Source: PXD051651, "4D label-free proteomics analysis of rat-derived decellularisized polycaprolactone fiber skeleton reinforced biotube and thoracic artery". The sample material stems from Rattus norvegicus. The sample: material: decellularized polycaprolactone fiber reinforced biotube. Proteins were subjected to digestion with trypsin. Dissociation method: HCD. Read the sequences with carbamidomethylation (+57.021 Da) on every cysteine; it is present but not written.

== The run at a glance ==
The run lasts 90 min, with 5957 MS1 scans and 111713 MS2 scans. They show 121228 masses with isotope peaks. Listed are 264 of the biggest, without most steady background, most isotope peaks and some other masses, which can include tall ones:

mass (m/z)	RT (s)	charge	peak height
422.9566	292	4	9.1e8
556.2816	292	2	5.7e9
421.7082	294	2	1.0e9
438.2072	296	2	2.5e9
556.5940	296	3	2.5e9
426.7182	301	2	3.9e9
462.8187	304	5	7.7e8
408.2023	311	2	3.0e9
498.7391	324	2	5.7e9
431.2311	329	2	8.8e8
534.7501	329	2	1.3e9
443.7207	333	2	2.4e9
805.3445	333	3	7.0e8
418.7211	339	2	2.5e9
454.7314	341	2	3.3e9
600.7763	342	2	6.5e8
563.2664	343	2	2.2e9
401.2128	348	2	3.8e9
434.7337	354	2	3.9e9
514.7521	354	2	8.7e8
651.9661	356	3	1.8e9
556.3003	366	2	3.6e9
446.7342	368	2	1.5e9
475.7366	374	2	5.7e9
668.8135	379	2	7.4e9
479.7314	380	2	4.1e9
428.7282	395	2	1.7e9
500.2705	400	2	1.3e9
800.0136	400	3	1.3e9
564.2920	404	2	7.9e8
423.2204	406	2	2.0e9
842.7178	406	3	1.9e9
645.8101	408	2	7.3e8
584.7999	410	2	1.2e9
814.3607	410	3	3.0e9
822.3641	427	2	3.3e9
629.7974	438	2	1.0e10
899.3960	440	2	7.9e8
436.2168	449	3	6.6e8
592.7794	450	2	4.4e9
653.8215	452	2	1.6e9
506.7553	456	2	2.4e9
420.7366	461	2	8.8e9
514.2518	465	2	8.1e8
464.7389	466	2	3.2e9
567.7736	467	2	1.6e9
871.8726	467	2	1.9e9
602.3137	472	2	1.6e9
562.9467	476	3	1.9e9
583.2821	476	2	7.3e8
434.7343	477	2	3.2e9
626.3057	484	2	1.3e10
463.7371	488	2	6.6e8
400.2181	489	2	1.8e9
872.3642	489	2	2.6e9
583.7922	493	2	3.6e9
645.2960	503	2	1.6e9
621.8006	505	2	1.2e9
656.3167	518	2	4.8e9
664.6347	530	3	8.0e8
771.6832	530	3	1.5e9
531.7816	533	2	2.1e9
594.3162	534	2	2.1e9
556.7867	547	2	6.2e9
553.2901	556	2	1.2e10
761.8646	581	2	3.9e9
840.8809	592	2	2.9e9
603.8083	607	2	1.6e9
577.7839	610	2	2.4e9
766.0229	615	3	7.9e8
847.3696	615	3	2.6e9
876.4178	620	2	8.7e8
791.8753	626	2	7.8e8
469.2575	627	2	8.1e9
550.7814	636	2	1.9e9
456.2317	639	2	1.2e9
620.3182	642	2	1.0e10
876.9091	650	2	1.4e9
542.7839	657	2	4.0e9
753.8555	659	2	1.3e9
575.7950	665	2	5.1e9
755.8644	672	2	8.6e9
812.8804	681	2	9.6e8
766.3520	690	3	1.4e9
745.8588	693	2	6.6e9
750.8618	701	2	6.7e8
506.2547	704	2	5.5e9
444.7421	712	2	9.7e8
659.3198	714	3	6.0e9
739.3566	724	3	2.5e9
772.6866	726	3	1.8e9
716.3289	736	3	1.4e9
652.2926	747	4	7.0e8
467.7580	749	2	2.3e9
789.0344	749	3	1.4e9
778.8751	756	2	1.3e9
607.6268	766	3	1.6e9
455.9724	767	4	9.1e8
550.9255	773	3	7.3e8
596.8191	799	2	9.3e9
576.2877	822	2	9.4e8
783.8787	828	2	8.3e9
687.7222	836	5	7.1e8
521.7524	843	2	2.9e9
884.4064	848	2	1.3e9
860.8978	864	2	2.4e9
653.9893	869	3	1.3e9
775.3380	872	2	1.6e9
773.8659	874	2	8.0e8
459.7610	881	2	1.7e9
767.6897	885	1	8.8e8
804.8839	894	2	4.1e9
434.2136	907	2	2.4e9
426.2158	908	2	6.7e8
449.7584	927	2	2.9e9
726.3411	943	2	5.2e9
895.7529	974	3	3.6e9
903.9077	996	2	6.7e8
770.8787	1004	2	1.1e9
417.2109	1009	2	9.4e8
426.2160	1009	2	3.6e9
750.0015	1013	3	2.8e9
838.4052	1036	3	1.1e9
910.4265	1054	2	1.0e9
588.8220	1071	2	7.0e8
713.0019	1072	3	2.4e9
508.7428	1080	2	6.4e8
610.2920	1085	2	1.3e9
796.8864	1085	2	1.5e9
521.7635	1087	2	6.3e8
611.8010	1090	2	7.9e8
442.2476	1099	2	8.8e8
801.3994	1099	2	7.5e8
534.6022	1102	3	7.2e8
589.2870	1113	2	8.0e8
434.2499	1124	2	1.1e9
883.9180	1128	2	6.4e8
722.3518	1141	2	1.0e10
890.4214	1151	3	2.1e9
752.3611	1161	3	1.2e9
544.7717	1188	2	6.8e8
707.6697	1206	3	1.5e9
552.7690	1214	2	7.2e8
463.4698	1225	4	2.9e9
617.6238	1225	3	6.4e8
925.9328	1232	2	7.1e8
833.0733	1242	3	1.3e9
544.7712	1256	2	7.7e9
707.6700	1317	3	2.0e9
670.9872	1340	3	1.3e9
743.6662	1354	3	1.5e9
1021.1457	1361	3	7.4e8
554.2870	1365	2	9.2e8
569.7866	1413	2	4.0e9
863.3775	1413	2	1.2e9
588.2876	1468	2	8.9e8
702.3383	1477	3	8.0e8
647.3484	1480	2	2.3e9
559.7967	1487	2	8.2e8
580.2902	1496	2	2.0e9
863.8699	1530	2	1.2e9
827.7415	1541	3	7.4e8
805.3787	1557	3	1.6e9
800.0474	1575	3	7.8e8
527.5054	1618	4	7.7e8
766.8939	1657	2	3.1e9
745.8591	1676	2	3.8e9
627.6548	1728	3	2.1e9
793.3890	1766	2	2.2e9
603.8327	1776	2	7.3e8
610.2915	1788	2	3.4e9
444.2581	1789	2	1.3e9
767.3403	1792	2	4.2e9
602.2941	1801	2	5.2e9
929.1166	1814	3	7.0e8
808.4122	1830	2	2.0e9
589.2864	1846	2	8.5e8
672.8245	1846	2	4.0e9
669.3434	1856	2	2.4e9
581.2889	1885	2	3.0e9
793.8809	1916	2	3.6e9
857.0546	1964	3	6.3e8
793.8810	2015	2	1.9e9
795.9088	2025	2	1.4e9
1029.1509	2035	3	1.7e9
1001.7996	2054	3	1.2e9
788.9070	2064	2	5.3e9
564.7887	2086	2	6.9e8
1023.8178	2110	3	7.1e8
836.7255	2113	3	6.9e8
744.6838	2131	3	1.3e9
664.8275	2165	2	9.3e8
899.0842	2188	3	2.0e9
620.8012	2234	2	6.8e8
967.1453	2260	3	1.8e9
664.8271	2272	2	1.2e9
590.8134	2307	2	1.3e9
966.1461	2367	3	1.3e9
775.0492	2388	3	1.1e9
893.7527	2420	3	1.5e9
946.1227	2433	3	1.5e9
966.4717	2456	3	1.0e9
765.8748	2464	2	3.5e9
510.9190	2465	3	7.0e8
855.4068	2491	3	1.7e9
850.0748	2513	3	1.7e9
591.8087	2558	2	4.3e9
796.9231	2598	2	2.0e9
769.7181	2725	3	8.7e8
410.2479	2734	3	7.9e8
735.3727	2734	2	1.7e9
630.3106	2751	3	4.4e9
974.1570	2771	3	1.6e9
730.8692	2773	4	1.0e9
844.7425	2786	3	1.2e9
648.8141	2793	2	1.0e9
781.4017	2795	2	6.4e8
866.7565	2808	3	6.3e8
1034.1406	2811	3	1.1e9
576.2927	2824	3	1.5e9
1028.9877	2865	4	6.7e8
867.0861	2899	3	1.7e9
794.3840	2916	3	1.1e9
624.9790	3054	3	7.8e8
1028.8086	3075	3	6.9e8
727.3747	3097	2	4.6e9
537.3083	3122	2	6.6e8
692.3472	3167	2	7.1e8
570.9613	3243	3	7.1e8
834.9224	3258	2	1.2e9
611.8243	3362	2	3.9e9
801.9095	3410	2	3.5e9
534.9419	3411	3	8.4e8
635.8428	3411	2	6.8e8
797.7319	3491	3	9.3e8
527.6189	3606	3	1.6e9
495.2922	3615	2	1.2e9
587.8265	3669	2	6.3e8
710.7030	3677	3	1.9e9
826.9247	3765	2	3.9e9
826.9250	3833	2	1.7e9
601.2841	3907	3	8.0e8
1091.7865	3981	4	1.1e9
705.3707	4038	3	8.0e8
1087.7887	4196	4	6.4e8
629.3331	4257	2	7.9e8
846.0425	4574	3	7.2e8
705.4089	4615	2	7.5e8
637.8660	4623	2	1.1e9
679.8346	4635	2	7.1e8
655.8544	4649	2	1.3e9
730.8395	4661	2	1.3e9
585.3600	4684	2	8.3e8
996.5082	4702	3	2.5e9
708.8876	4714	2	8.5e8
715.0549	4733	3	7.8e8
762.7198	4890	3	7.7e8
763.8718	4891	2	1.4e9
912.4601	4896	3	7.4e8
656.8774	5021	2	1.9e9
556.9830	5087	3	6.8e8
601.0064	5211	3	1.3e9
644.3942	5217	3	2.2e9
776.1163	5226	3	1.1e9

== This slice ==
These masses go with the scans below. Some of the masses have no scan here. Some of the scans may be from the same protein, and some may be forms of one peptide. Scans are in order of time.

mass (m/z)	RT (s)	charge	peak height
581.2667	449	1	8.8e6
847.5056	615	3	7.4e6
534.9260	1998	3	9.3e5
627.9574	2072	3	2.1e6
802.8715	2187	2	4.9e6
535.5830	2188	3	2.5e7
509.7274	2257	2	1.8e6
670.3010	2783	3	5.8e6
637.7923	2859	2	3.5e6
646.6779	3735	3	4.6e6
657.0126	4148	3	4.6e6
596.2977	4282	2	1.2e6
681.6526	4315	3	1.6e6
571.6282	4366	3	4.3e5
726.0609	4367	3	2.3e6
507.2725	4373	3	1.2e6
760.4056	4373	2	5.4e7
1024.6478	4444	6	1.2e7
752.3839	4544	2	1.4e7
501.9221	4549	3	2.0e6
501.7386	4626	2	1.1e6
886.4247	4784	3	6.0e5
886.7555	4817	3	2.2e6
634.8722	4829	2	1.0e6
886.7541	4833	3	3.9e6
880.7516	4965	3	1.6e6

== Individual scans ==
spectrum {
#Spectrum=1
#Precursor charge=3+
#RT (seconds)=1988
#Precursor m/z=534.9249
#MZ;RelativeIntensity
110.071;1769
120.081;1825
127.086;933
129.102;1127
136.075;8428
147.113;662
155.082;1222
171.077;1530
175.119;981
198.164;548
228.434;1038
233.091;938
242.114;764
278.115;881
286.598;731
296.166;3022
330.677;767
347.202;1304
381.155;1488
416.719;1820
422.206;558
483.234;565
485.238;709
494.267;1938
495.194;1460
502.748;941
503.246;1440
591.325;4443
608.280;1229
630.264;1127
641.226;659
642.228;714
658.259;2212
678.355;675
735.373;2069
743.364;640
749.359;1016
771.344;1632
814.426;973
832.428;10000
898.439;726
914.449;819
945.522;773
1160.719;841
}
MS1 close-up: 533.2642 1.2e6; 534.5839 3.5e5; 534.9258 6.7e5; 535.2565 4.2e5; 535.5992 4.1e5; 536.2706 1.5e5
Best match: YNDQHIPGSPFTAR
ID confidence: 0.99
Source protein: Filamin A (Flna, A0A8I5ZV49)
Explained peaks:
110.07  immonium H
120.08  immonium F
127.09  internal PG-CO
136.08  immonium Y
155.08  internal PG
175.12  y1
242.11  internal PGS
278.12  b2
296.17  y5^2+
330.68  y6-H2O^2+
347.20  y3
416.72  y8^2+
494.27  y4
495.19  internal NDQH
591.33  y5
630.26  a5
641.23  b5-NH3
658.26  b5
678.36  y6
735.37  y7
771.34  b6
814.43  y8-H2O
832.43  y8
945.52  y9

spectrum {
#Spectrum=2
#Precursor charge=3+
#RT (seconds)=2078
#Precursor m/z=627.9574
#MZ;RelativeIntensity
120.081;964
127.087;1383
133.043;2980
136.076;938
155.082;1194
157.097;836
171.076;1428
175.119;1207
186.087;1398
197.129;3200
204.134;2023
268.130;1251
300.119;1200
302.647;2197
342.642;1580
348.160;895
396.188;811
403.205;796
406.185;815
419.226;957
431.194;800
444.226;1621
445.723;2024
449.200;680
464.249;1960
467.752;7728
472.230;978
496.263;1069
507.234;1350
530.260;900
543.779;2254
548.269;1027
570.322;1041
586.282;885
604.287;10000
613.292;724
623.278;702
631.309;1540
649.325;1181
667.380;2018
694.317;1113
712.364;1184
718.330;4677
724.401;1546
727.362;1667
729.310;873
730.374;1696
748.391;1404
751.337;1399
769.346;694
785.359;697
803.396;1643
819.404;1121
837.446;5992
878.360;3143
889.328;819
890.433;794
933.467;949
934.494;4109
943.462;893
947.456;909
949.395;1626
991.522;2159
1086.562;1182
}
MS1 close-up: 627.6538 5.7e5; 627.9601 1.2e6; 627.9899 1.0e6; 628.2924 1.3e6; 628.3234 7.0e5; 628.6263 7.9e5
Best match: SPYTVTVGQACNPTACR
ID confidence: 0.99
Source protein: Filamin A (Flna, A0A8I5ZV49)
Explained peaks:
133.04  immonium C(cam)
136.08  immonium Y
157.10  a2
175.12  y1
302.65  y5^2+
348.16  b3
406.19  y3
431.19  b4-H2O
449.20  b4
507.23  y4
530.26  b5-H2O
548.27  b5
586.28  y5-H2O
604.29  y5
631.31  b6-H2O
649.33  b6
718.33  y6
730.37  b7-H2O
748.39  b7
878.36  y7
933.47  b9
949.40  y8

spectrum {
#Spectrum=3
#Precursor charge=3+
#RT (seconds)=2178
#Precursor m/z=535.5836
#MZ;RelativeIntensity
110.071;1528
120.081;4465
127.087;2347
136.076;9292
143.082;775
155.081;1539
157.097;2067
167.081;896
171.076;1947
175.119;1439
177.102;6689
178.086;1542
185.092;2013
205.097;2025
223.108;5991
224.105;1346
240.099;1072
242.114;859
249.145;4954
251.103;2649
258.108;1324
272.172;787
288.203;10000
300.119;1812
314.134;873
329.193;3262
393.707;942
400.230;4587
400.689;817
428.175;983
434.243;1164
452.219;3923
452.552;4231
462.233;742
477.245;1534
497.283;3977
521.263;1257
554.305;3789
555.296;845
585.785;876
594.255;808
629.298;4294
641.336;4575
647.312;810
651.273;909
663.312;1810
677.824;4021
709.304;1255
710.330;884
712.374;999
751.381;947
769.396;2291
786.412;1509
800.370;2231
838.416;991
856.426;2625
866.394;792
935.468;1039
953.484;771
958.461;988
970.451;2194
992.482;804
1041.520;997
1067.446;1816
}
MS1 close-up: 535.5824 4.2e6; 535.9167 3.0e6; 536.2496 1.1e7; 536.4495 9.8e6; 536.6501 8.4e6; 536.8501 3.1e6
Best match: YSPSEAGLHEMDIR
ID confidence: 0.99
Source protein: Filamin A (Flna, A0A8I5ZV49)
Explained peaks:
110.07  immonium H
136.08  immonium Y
175.12  y1
223.11  a2
240.10  internal EAG-H2O
251.10  b2
258.11  internal EAG
288.20  y2
314.13  internal PSE
400.69  y6^2+
452.22  y12^3+
452.55  y12^3+ iso1
521.26  y9^2+
585.79  y10^2+
629.30  y11^2+
663.31  y5
677.82  y12^2+
800.37  y6
1041.52  y9

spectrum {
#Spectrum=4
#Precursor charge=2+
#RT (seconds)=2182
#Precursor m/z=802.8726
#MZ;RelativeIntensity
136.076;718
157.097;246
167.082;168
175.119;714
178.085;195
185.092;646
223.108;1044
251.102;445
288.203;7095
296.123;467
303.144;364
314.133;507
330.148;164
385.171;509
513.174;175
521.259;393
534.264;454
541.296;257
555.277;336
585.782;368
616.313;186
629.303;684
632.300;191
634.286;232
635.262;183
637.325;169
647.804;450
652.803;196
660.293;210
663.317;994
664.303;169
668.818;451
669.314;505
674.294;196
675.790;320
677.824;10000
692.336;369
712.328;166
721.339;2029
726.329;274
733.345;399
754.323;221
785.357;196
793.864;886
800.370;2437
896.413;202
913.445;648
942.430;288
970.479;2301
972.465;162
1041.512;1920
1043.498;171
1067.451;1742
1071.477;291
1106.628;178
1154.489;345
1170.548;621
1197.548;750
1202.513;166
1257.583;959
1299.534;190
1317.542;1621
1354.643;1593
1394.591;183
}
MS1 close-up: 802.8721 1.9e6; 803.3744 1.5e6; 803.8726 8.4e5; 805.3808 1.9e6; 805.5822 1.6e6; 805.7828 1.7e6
The same neutral mass as scan 3, at another charge and at about the same time. Recurring here: scan 3's y2, y5, y6, y9, y9^2+, y10^2+, y11^2+ and y12^2+.
Best match: YSPSEAGLHEMDIR
ID confidence: 0.99
Source protein: Filamin A (Flna, A0A8I5ZV49)
Explained peaks:
136.08  immonium Y
157.10  internal SP-CO
167.08  internal SP-H2O
175.12  y1
185.09  internal SP
223.11  a2
251.10  b2
288.20  y2
296.12  internal PSE-H2O
314.13  internal PSE
330.15  b3-H2O
385.17  internal PSEA
513.17  internal HEMD
521.26  y9^2+
534.26  y4
555.28  internal PSEAGL
585.78  y10^2+
629.30  y11^2+
635.26  b6
663.32  y5
668.82  y12-H2O^2+
669.31  y12-NH3^2+
677.82  y12^2+
712.33  y13-H2O^2+
721.34  y13^2+
793.86  precursor-H2O^2+
800.37  y6
896.41  y7-NH3
913.45  y7
942.43  b9
970.48  y8
1041.51  y9
1071.48  b10
1170.55  y10
1202.51  b11
1257.58  y11
1299.53  b12-H2O
1317.54  b12
1354.64  y12

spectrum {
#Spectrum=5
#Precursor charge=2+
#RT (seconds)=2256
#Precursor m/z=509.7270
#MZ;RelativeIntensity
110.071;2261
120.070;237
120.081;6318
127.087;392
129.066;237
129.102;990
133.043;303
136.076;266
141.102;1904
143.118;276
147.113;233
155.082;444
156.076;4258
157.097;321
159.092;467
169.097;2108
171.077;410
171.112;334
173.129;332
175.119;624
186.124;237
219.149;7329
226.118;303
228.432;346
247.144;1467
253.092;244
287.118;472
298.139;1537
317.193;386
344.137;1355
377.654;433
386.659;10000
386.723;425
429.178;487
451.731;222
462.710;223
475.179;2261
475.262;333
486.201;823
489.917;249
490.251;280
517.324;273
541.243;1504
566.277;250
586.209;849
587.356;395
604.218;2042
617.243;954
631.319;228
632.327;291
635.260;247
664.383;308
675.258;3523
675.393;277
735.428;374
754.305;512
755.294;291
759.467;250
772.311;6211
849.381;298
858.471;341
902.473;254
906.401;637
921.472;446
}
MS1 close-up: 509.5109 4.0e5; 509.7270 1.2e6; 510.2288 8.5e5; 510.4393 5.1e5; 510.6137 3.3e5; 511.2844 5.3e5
Best match: FVPAEMGMH
ID confidence: 0.99
Source protein: Filamin A (Flna, A0A8I5ZV49)
Explained peaks:
110.07  immonium H
120.08  immonium F
141.10  internal PA-CO
156.08  y1
169.10  internal PA
219.15  a2
247.14  b2
287.12  y2
298.14  internal PAE
344.14  y3
377.65  y7-H2O^2+
386.66  y7^2+
429.18  internal PAEM
475.18  y4
486.20  internal PAEMG
586.21  y5-H2O
604.22  y5
617.24  internal PAEMGM
675.26  y6
754.31  y7-H2O
772.31  y7

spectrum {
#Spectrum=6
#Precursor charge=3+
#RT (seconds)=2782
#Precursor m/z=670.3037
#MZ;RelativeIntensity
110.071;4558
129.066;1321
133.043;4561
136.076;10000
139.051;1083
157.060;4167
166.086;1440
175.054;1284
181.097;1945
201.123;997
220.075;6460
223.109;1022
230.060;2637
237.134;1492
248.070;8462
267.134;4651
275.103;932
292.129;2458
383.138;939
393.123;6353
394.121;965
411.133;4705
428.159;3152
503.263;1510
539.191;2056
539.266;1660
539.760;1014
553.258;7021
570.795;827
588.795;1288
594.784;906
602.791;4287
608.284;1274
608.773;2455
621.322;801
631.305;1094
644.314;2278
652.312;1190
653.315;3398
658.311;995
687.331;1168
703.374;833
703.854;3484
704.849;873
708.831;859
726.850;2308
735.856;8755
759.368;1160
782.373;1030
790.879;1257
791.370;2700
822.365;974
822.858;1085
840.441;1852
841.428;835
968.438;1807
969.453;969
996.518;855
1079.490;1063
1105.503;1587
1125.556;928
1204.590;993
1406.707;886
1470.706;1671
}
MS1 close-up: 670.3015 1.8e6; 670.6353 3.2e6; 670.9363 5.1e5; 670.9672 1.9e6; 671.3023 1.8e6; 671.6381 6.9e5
Best match: CSYQPTM(ox)EGVHTVHVTF
ID confidence: 0.90
Next best: CSYQP(ox)TMEGVHTVHVTF 0.05
Same sequence; the site is what is uncertain.
Source protein: Filamin A (Flna, A0A8I5ZV49)
Explained peaks under the best match:
110.07  immonium H
133.04  a1
136.08  immonium Y
166.09  y1
201.12  internal TV
220.08  a2
230.06  b2-H2O
237.13  internal VH
248.07  b2
267.13  y2
292.13  internal YQ
383.14  a3
393.12  b3-H2O
411.13  b3
503.26  y4
539.19  b4
687.33  y12^2+
703.37  y6
703.85  y13-CH4SO^2+
726.85  y13-H2O^2+
735.86  y13^2+
790.88  y14-H2O^2+
791.37  y14-NH3^2+
840.44  y7
996.52  y9
1125.56  y10
1406.71  y13-CH4SO
1470.71  y13

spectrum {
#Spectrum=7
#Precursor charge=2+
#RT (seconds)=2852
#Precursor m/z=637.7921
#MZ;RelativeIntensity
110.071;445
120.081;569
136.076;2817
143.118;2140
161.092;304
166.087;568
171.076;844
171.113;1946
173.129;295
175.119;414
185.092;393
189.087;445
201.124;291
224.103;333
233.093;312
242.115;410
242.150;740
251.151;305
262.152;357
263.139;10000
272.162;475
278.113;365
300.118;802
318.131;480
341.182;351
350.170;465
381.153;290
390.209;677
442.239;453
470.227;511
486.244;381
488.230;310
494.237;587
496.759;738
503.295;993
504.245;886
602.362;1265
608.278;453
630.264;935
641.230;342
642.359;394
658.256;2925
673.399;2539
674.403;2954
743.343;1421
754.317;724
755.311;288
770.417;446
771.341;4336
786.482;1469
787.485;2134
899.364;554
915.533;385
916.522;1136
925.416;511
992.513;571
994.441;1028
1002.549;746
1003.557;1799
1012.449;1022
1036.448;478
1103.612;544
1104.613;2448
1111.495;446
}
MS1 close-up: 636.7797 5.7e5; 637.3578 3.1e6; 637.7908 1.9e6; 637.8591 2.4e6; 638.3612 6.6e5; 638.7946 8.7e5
Relative to scan 1, this peptide measures about 328.18 Da lighter. Shared peaks include scan 1's b2, b5 and b6. Shifted by that mass: scan 1's y4 to 166.09 (y1 here), y5 to 263.14 (y2 here), y6 to 350.17 (y3 here), y8 to 504.25 (y5 here).
Best match: YNDQHIPGSPF
ID confidence: 0.98
Source protein: Filamin A (Flna, A0A8I5ZV49)
Explained peaks:
110.07  immonium H
120.08  immonium F
136.08  immonium Y
166.09  y1
185.09  internal SP
224.10  internal PGS-H2O
242.12  internal PGS
251.15  internal HI
263.14  y2
278.11  b2
350.17  y3
381.15  internal DQH
494.24  internal DQHI
504.25  y5
630.26  a5
641.23  b5-NH3
658.26  b5
743.34  a6
754.32  b6-NH3
771.34  b6
925.42  b8
994.44  b9-H2O
1012.45  b9

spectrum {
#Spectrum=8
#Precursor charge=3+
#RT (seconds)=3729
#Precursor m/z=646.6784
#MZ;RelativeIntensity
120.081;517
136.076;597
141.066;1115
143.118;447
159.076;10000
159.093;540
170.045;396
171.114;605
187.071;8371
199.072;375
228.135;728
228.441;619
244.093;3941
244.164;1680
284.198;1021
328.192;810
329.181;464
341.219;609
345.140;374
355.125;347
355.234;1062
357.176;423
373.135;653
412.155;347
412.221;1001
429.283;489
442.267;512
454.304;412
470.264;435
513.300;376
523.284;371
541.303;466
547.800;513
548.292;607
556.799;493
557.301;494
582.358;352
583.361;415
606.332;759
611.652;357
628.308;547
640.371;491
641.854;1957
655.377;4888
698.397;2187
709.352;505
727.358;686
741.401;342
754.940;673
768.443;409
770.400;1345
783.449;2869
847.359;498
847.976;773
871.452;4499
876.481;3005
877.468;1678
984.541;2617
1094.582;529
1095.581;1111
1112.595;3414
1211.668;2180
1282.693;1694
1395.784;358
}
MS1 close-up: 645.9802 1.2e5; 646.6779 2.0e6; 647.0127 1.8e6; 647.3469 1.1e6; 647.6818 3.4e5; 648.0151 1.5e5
Best match: DAGEGLLAVQITDPEGKPK
ID confidence: 0.99
Source protein: Filamin A (Flna, A0A8I5ZV49)
Explained peaks:
143.12  internal GL-CO
159.08  a2
171.11  internal GL
187.07  b2
228.14  internal VQ
244.09  b3
244.16  y2
284.20  internal GLL
328.19  y6^2+
341.22  internal VQI
345.14  a4
355.13  b4-H2O
355.23  y3-NH3
357.18  internal GEGL
373.14  b4
412.22  internal PEGK
429.28  y4
442.27  internal VQIT
541.30  y5-NH3
547.80  y10-H2O^2+
548.29  y10-NH3^2+
556.80  y10^2+
557.30  y10^2+ iso1
606.33  y11^2+
641.85  y12^2+
655.38  y6
698.40  y13^2+
709.35  b8-H2O
727.36  b8
754.94  y14^2+
770.40  y7
783.45  y15^2+
847.98  y16^2+
871.45  y8
876.48  y17^2+
984.54  y9
1094.58  y10-H2O
1095.58  y10-NH3
1112.60  y10
1211.67  y11
1282.69  y12
1395.78  y13

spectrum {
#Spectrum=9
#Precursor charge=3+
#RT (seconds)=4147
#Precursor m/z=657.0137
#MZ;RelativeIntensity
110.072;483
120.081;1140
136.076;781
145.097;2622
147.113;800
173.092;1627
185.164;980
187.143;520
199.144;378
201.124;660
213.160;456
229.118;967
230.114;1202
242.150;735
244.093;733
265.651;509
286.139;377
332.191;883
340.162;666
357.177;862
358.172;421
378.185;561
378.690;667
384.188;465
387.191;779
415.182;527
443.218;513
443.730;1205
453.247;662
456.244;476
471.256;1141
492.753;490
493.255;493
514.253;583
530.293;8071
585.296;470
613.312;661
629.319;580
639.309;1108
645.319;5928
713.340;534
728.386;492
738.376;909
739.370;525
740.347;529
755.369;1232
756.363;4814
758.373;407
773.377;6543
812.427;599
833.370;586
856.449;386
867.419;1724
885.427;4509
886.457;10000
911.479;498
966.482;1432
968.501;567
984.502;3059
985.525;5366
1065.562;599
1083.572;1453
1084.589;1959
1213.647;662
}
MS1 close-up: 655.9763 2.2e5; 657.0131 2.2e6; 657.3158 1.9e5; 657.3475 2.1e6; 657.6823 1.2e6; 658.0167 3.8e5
Best match: TAGAGIGEVEVVIQDPTGQK
ID confidence: 0.99
Source protein: Filamin A (Flna, A0A8I5ZV49)
Explained peaks:
145.10  a2
147.11  y1
173.09  b2
185.16  internal VI-CO
199.14  internal VV
201.12  internal EV-CO
213.16  internal VI
229.12  internal EV
230.11  b3
242.15  internal IQ
244.09  internal QD
265.65  y5^2+
286.14  internal GEV
332.19  y3
340.16  b5-H2O
357.18  internal IQD
358.17  b5
378.19  y7-H2O^2+
384.19  internal PTGQ
387.19  y7^2+
415.18  internal GEVE
443.73  y8^2+
453.25  b6-H2O
456.24  internal VIQD
471.26  b6
530.29  y5
639.31  b8-H2O
645.32  y6
738.38  b9-H2O
755.37  y7-H2O
756.36  y7-NH3
773.38  y7
867.42  b10-H2O
885.43  b10
886.46  y8
966.48  b11-H2O
968.50  y9-NH3
984.50  b11
985.53  y9
1065.56  b12-H2O
1083.57  b12
1084.59  y10
1213.65  y11

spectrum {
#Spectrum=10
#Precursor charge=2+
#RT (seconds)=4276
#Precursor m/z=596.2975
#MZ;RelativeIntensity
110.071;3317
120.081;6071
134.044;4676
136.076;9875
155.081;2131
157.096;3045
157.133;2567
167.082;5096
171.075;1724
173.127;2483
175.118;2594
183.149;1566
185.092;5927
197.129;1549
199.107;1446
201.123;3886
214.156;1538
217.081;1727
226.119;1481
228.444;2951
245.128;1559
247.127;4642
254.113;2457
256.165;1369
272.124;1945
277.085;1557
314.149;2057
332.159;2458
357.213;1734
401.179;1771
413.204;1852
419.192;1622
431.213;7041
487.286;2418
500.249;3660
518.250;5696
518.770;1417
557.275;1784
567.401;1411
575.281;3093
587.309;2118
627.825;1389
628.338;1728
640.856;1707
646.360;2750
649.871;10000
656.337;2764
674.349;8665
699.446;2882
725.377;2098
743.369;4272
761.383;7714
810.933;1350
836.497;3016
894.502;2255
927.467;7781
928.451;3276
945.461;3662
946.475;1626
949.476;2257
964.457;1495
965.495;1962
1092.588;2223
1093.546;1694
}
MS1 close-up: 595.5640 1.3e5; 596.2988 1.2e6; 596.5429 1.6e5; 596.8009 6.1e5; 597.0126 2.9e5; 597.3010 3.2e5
Best match: SPFSVGVSPSLD
ID confidence: 0.99
Source protein: Filamin A (Flna, A0A8I5ZV49)
Explained peaks:
120.08  immonium F
134.04  y1
157.10  a2
167.08  b2-H2O
173.13  internal SL-CO
185.09  b2
201.12  internal SL
245.13  internal PF
247.13  y2
254.11  internal SPS-H2O
256.17  internal VGV
272.12  internal SPS
314.15  b3-H2O
332.16  b3
401.18  b4-H2O
413.20  y4-H2O
419.19  b4
431.21  y4
500.25  b5-H2O
518.25  y5
557.28  b6-H2O
575.28  b6
656.34  b7-H2O
674.35  b7
743.37  b8-H2O
761.38  b8
945.46  b10

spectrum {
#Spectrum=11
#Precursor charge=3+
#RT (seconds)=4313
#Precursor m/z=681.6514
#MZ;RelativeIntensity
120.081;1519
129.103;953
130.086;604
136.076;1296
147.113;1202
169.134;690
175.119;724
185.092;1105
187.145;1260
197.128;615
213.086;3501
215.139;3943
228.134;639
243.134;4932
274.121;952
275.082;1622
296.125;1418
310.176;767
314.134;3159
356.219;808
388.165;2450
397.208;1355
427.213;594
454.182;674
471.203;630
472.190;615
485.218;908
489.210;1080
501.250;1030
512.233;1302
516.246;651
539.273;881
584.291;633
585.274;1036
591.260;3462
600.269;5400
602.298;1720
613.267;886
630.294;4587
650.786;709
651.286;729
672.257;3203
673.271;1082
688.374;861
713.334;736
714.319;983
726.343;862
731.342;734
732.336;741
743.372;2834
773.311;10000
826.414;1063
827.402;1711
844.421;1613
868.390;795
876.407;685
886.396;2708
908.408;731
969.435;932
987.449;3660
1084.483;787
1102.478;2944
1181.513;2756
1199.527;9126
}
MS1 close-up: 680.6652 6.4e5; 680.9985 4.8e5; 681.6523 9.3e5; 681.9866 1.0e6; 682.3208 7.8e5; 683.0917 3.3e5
Best match: LEICNLTPDTLTCDSYK
ID confidence: 0.99
Source protein: Calpain-2 catalytic subunit (Capn2, Q07009)
Explained peaks:
129.10  y1-H2O
130.09  y1-NH3
136.08  immonium Y
147.11  y1
185.09  internal PD-CO
213.09  internal PD
215.14  a2
228.13  internal NL
243.13  b2
274.12  internal IC
275.08  internal CN
296.13  internal TPD-H2O
310.18  y2
314.13  internal TPD
356.22  b3
388.17  internal ICN
397.21  y3
485.22  y8-H2O^2+
489.21  internal CNLT
501.25  internal ICNL
512.23  y4
516.25  b4
591.26  y10-H2O^2+
600.27  y10^2+
602.30  a5
613.27  b5-NH3
630.29  b5
650.79  y11^2+
651.29  y11^2+ iso1
672.26  y5
726.34  b6-NH3
743.37  b6
773.31  y6
826.41  b7-H2O
827.40  b7-NH3
844.42  b7
868.39  y7-H2O
886.40  y7
969.44  y8-H2O
987.45  y8
1102.48  y9
1181.51  y10-H2O
1199.53  y10

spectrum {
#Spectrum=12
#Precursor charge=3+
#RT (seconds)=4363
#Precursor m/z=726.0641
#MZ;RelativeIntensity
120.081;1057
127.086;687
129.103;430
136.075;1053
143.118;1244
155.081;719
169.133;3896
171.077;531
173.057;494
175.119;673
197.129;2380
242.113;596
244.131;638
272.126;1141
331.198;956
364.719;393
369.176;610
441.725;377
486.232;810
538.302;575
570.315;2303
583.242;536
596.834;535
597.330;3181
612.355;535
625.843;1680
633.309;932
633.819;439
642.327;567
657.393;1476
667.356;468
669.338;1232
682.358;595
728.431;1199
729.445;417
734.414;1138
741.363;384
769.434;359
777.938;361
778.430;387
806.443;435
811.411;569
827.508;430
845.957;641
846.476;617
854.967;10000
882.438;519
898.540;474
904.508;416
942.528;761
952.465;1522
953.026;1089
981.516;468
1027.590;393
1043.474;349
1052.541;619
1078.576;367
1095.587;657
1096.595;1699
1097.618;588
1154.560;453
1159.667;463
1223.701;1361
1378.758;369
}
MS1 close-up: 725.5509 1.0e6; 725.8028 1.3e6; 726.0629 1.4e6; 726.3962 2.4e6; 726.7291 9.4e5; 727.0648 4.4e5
Best match: DGVPVPGSPFPVEAVAPTKPSK
ID confidence: 0.90
Source protein: Filamin A (Flna, A0A8I5ZV49)
Explained peaks:
120.08  immonium F
129.10  y1-H2O
173.06  b2
242.11  internal PGS
244.13  a3
272.13  b3
331.20  y3
364.72  y7^2+
369.18  b4
486.23  internal PGSPF
612.36  y12^2+
657.39  y6
728.43  y7
734.41  y14^2+
777.94  y15^2+
806.44  y16^2+
827.51  y8
845.96  y17-H2O^2+
854.97  y17^2+
898.54  y9
904.51  y18^2+
953.03  y19^2+
1027.59  y10
1223.70  y12

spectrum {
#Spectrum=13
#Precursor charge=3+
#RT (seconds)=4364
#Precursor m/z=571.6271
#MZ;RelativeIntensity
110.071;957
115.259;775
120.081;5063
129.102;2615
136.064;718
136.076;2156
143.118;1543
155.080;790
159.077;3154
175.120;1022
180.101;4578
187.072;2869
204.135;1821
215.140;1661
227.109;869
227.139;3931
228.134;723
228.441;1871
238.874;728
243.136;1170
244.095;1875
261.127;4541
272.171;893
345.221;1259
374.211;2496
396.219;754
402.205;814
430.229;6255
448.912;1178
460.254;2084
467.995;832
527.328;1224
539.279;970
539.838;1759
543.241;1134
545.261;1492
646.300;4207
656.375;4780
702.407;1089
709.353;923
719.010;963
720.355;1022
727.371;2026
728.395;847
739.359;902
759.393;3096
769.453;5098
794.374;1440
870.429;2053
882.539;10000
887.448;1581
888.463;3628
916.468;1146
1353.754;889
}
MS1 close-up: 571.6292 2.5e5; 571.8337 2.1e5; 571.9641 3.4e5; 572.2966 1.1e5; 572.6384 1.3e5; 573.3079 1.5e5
Compared with scan 8, this peptide measures about 225.15 Da lighter. The peaks in common include that scan's b2, b3 and b8. Shifted by that mass: scan 8's y4 to 204.14 (y2 here), y6 to 430.23 (y4 here), y8 to 646.30 (y6 here), y9 to 759.39 (y7 here), y10 to 887.45 (y8 here).
Best match: DAGEGLLAVQITDPEGK
ID confidence: 0.99
Source protein: Filamin A (Flna, A0A8I5ZV49)
Explained peaks:
129.10  y1-H2O
159.08  a2
187.07  b2
204.14  y2
244.10  b3
430.23  y4
543.24  b6
545.26  y5
646.30  y6
709.35  b8-H2O
727.37  b8
759.39  y7
870.43  y8-NH3
887.45  y8

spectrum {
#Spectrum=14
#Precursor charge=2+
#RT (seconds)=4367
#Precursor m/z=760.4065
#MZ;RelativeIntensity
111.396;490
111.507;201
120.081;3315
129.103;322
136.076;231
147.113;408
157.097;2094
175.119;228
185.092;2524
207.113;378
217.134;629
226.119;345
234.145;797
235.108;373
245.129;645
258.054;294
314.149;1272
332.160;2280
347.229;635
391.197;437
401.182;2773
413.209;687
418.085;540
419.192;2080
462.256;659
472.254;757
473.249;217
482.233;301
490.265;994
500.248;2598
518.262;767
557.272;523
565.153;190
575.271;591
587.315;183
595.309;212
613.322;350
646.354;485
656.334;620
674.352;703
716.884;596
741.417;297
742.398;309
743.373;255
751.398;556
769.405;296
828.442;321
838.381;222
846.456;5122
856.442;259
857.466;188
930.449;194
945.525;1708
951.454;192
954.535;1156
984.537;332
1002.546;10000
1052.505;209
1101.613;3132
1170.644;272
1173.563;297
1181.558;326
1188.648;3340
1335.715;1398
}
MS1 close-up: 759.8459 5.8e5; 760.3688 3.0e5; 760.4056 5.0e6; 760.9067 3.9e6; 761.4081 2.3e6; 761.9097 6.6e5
Compared with scan 10, this peptide measures about 328.22 Da heavier. The peaks in common include that scan's b2, b3, b4 and b7. Shifted by that mass: that scan's y1 to 462.26 (y4 here), y5 to 846.46 (y8 here).
Best match: SPFSVGVSPSLDLSK
ID confidence: 0.99
Source protein: Filamin A (Flna, A0A8I5ZV49)
Explained peaks:
120.08  immonium F
129.10  y1-H2O
147.11  y1
157.10  a2
185.09  b2
207.11  internal FS-CO
217.13  internal PF-CO
234.15  y2
235.11  internal FS
245.13  internal PF
314.15  b3-H2O
332.16  b3
347.23  y3
391.20  a4
401.18  b4-H2O
419.19  b4
462.26  y4
490.27  a5
500.25  b5-H2O
518.26  b5
557.27  b6-H2O
587.32  internal PFSVGV
613.32  internal PSLDLS
646.35  a7
656.33  b7-H2O
674.35  b7
716.88  y14^2+
741.42  y7-H2O
742.40  y7-NH3
743.37  b8-H2O
751.40  precursor-H2O^2+
828.44  y8-H2O
846.46  y8
945.53  y9
984.54  y10-H2O
1002.55  y10
1101.61  y11
1170.64  y12-H2O
1188.65  y12
1335.72  y13

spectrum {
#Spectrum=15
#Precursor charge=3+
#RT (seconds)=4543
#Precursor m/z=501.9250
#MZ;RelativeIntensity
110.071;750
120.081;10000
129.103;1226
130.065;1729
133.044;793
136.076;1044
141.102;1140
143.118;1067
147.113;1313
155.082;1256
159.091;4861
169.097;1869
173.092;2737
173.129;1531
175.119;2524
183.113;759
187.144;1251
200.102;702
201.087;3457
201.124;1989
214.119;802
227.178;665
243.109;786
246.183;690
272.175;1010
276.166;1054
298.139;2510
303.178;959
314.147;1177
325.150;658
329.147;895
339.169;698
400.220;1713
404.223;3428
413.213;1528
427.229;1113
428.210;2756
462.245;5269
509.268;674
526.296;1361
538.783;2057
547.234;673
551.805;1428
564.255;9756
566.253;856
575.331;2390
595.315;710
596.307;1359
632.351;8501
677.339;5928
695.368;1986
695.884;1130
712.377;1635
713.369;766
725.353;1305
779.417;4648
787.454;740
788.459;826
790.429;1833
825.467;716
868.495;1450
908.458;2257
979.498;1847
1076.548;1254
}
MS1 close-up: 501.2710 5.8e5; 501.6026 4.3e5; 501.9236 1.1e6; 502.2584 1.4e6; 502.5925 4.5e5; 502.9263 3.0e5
Best match: AEAGVPAEFGIWTR
ID confidence: 0.99
Source protein: Filamin A (Flna, A0A8I5ZV49)
Explained peaks:
120.08  immonium F
141.10  internal PA-CO
159.09  immonium W
169.10  internal PA
173.09  a2
175.12  y1
201.09  b2
276.17  y2
298.14  internal PAE
329.15  b4
400.22  a5
428.21  b5
462.25  y3
538.78  y9^2+
575.33  y4
596.31  b7
632.35  y5
725.35  b8
779.42  y6
908.46  y7
979.50  y8
1076.55  y9

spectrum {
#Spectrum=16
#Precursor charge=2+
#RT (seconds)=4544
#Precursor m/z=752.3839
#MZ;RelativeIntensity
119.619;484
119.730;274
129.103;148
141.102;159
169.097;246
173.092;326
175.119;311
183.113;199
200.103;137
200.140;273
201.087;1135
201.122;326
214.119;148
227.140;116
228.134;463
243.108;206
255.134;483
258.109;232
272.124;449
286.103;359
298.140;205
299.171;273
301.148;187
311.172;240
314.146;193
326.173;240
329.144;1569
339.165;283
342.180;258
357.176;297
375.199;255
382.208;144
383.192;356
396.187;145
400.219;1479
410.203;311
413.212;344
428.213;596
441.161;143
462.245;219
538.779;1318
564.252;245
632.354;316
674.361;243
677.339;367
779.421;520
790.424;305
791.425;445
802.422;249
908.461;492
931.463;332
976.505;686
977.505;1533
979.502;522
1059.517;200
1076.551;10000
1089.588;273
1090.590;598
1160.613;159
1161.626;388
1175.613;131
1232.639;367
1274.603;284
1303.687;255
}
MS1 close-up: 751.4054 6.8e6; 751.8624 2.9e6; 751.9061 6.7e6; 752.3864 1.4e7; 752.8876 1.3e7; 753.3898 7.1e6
The same neutral mass as scan 15, in a different charge state and at about the same time. Recurring here: that scan's y1, y3, y5, y6, y7, y8, y9 and y9^2+.
Best match: AEAGVPAEFGIWTR
ID confidence: 0.99
Source protein: Filamin A (Flna, A0A8I5ZV49)
Explained peaks:
141.10  internal PA-CO
169.10  internal PA
173.09  a2
175.12  y1
201.09  b2
228.13  internal AGV
258.11  internal EAG
272.12  b3
298.14  internal PAE
301.15  a4
329.14  b4
357.18  internal EAGV
400.22  a5
410.20  b5-H2O
428.21  b5
462.25  y3
538.78  y9^2+
632.35  y5
779.42  y6
908.46  y7
979.50  y8
1059.52  y9-NH3
1076.55  y9
1175.61  y10
1232.64  y11
1303.69  y12
Likely interfering peptide: EVDDLEQWIAER [z=2] - y3 375.20, y5 674.36, y6 802.42, y7 931.46, y10 1274.60

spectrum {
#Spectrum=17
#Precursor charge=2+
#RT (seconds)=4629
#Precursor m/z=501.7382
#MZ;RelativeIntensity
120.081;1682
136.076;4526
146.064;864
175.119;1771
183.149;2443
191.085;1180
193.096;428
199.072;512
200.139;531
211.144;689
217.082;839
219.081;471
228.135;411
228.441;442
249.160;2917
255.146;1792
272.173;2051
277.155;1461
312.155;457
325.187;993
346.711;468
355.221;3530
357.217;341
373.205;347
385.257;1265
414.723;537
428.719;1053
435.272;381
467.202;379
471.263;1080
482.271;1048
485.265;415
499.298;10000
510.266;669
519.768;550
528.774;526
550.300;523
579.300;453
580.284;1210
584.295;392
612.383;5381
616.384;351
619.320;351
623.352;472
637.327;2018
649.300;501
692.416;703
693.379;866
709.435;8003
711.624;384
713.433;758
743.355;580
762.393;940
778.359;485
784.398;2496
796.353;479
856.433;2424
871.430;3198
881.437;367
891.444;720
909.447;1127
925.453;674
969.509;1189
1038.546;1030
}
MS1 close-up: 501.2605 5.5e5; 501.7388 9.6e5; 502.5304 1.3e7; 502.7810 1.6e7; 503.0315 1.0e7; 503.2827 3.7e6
Best match: MSFSDFLR
ID confidence: 0.99
Source protein: Calpain-2 catalytic subunit (Capn2, Q07009)
Explained peaks:
120.08  immonium F
175.12  y1
191.09  a2
219.08  b2
435.27  y3
550.30  y4
619.32  y5-H2O
637.33  y5
784.40  y6
871.43  y7

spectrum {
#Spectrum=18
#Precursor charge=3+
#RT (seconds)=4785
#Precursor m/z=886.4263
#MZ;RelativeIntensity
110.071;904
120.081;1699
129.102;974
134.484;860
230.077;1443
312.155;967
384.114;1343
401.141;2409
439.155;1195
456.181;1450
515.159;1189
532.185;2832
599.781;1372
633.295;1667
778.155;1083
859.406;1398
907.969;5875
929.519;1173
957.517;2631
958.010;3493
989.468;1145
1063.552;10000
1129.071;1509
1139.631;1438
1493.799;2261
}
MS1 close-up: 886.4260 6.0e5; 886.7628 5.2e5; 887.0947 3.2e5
Best match: DNGNMPDVPSHPQEPLGPSLEWLK
ID confidence: 0.45
Next best: DNGNMPDVPSHPQEPLGPSLEWIK 0.45
Leucine and isoleucine cannot be told apart here.
Source protein: NADH dehydrogenase [ubiquinone] 1 alpha subcomplex subunit 3 (Ndufa3, A0ABK0M3U7)
Explained peaks under the best match:
110.07  immonium H
129.10  y1-H2O
230.08  b2
312.16  internal PDV
384.11  b4-NH3
401.14  b4
515.16  b5-NH3
532.19  b5
633.30  internal PDVPSH
907.97  y16^2+
929.52  y8
957.52  y17^2+
1063.55  y19^2+
1129.07  y20^2+
1139.63  y10
1493.80  y13

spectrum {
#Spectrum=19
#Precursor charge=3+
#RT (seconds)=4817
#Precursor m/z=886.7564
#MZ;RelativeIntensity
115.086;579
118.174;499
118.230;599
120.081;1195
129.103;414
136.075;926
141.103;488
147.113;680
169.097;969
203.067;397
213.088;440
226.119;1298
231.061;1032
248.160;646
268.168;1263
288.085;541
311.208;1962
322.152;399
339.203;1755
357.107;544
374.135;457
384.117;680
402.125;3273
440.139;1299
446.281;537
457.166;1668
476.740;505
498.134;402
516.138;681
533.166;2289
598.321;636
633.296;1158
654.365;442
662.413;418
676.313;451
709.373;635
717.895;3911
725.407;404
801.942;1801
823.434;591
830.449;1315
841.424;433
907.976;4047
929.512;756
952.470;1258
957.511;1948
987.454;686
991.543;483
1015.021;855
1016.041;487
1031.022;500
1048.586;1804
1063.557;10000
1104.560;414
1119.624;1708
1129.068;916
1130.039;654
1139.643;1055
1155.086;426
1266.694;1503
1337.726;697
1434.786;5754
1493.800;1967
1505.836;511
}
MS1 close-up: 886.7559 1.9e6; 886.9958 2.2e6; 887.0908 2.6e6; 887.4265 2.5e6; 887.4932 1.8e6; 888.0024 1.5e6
Best match: DN(deam)GNMPDVPSHPQEPLGPSLEWLK
ID confidence: 0.50
Next best: DN(deam)GNMPDVPSHPQEPLGPSLEWIK 0.50
Leucine and isoleucine cannot be told apart here.
Source protein: NADH dehydrogenase [ubiquinone] 1 alpha subcomplex subunit 3 (Ndufa3, A0ABK0M3U7)
Explained peaks under the best match:
129.10  y1-H2O
147.11  y1
203.07  a2
213.09  internal PD
226.12  internal PQ
231.06  b2
268.17  internal PLG
288.09  b3
322.15  internal PSH
384.12  b4-H2O
402.13  b4
446.28  y3
516.14  b5-NH3
533.17  b5
633.30  internal PDVPSH
907.98  y16^2+
929.51  y8
957.51  y17^2+
1015.02  y18^2+
1063.56  y19^2+
1129.07  y20^2+
1139.64  y10
1493.80  y13

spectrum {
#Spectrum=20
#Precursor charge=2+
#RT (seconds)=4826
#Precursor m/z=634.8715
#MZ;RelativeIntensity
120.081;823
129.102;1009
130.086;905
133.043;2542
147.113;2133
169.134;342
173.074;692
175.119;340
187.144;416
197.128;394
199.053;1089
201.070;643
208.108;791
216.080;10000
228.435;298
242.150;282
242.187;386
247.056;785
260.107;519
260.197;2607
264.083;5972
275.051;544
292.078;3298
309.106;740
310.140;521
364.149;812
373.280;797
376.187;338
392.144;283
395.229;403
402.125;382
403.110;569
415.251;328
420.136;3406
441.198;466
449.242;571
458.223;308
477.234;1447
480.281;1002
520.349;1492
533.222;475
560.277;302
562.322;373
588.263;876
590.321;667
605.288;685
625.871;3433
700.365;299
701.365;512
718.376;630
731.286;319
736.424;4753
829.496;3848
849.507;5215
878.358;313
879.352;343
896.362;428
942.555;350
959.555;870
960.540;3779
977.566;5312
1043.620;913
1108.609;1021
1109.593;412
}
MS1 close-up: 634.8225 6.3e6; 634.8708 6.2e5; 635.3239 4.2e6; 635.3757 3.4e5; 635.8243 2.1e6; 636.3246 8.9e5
Best match: QPTLPVTMLIR
ID confidence: 0.85
Next best: other 0.15
Source protein: Nuclear pore complex protein Nup50 (Nup50, O08587)
Explained peaks:
175.12  y1
208.11  b2-H2O
310.14  b3-NH3
415.25  y7^2+
562.32  y10-NH3^2+
625.87  precursor-H2O^2+
829.50  y7
1043.62  y9

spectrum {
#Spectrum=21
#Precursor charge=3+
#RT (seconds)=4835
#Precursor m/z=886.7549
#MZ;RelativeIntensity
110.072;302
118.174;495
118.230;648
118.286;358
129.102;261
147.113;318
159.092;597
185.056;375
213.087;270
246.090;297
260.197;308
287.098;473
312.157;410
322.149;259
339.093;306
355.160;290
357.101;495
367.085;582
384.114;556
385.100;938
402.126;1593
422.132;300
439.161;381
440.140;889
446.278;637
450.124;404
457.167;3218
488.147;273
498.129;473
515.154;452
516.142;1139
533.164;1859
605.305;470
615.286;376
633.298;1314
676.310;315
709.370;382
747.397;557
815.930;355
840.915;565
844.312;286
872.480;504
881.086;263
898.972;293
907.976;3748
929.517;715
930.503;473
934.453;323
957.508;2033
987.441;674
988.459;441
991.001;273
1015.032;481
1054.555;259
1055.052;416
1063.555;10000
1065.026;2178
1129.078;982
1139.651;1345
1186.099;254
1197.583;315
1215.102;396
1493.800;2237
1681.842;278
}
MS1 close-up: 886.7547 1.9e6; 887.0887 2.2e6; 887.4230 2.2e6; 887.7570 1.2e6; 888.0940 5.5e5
Best match: DN(deam)GNMPDVPSHPQEPLGPSLEWLK
ID confidence: 0.35
Next best: DN(deam)GNMPDVPSHPQEPLGPSLEWIK 0.35; DNGN(deam)MPDVPSHPQEPLGPSLEWLK 0.20
Source protein: NADH dehydrogenase [ubiquinone] 1 alpha subcomplex subunit 3 (Ndufa3, A0ABK0M3U7)
Explained peaks under the best match:
110.07  immonium H
129.10  y1-H2O
147.11  y1
159.09  immonium W
213.09  internal PD
246.09  internal NM
260.20  y2
287.10  internal N(deam)GN
312.16  internal PDV
322.15  internal PSH
355.16  internal PQE
384.11  b4-H2O
385.10  b4-NH3
402.13  b4
446.28  y3
515.15  b5-H2O
516.14  b5-NH3
533.16  b5
633.30  internal PDVPSH
747.40  y13^2+
815.93  y14^2+
844.31  b8
872.48  y7
881.09  precursor-NH3^3+
898.97  y16-H2O^2+
907.98  y16^2+
929.52  y8
957.51  y17^2+
1015.03  y18^2+
1054.56  y19-H2O^2+
1055.05  y19-NH3^2+
1063.56  y19^2+
1129.08  y20^2+
1139.65  y10
1186.10  y21^2+
1493.80  y13

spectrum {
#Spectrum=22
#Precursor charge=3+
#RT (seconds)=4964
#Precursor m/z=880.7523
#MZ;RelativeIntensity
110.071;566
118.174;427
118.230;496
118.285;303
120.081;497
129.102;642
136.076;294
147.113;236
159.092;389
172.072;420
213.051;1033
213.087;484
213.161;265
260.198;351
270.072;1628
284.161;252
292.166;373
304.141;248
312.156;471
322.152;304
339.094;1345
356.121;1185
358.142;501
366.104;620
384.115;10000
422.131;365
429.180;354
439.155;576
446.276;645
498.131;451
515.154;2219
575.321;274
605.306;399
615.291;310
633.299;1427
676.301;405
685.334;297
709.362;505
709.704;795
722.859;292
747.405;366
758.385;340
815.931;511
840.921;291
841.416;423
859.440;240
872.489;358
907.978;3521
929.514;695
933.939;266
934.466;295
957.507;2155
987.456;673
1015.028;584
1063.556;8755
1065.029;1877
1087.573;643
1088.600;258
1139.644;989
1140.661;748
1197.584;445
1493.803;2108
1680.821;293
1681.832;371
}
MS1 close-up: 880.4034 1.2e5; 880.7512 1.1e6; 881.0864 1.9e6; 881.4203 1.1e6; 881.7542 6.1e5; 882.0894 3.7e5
Best match: DN(-nh3)GNMPDVPSHPQEPLGPSLEWLK
ID confidence: 0.35
Next best: DN(-nh3)GNMPDVPSHPQEPLGPSLEWIK 0.35; other 0.30
Leucine and isoleucine cannot be told apart here.
Source protein: NADH dehydrogenase [ubiquinone] 1 alpha subcomplex subunit 3 (Ndufa3, A0ABK0M3U7), if the peptide is right
Explained peaks under the best match:
110.07  immonium H
129.10  y1-H2O
147.11  y1
159.09  immonium W
172.07  internal GN
213.05  b2
213.09  internal PD
260.20  y2
270.07  b3
284.16  internal VPS
304.14  internal PSH-H2O
312.16  internal PDV
322.15  internal PSH
356.12  a4
366.10  b4-H2O
384.12  b4
446.28  y3
498.13  b5-NH3
515.15  b5
575.32  y4
633.30  internal PDVPSH
747.41  y13^2+
815.93  y14^2+
859.44  y15^2+
872.49  y7
907.98  y16^2+
929.51  y8
957.51  y17^2+
1015.03  y18^2+
1063.56  y19^2+
1139.64  y10
1493.80  y13

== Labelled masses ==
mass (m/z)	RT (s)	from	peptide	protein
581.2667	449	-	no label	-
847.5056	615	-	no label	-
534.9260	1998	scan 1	YNDQHIPGSPFTAR	Flna
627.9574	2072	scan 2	SPYTVTVGQACNPTACR	Flna
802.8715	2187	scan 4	YSPSEAGLHEMDIR	Flna
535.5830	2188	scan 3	YSPSEAGLHEMDIR	Flna
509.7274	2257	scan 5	FVPAEMGMH	Flna
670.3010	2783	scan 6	CSYQPTM(ox)EGVHTVHVTF (site uncertain)	Flna
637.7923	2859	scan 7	YNDQHIPGSPF	Flna
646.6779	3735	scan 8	DAGEGLLAVQITDPEGKPK	Flna
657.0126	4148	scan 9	TAGAGIGEVEVVIQDPTGQK	Flna
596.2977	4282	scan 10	SPFSVGVSPSLD	Flna
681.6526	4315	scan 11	LEICNLTPDTLTCDSYK	Capn2
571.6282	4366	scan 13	DAGEGLLAVQITDPEGK	Flna
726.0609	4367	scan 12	DGVPVPGSPFPVEAVAPTKPSK	Flna
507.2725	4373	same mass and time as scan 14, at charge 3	SPFSVGVSPSLDLSK	Flna
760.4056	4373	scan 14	SPFSVGVSPSLDLSK	Flna
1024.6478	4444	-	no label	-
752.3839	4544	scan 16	AEAGVPAEFGIWTR	Flna
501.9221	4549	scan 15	AEAGVPAEFGIWTR	Flna
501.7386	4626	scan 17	MSFSDFLR	Capn2
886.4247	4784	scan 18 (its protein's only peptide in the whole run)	DNGNMPDVPSHPQEPLGPSLEWLK (I or L uncertain)	Ndufa3 (rests on one peptide)
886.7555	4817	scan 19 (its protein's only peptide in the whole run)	DN(deam)GNMPDVPSHPQEPLGPSLEWLK (I or L uncertain)	Ndufa3 (rests on one peptide)
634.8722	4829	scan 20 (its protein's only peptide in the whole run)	QPTLPVTMLIR	Nup50 (rests on one peptide)
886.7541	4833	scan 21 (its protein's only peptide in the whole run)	DN(deam)GNMPDVPSHPQEPLGPSLEWLK (site uncertain)	Ndufa3 (rests on one peptide)
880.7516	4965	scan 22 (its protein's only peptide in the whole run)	DN(-nh3)GNMPDVPSHPQEPLGPSLEWLK (only a guess)	Ndufa3, if the peptide is right (rests on one peptide)

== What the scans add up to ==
- Scans 1, 2, 3, 4, 5, 6, 7, 8, 9, 10, 12, 13, 14, 15 and 16: 13 peptides of Filamin A (Flna, A0A8I5ZV49). These scans cover residues 408-427, 444-460, 468-484, 959-973, 1048-1069, 1574-1592, 1832-1845, 1938-1951, 2202-2210 and 2251-2264 of its 2647 residues.
- Scans 11 and 17: 2 peptides of Calpain-2 catalytic subunit (Capn2, Q07009). These scans cover residues 326-333 and 338-354 of its 700 residues.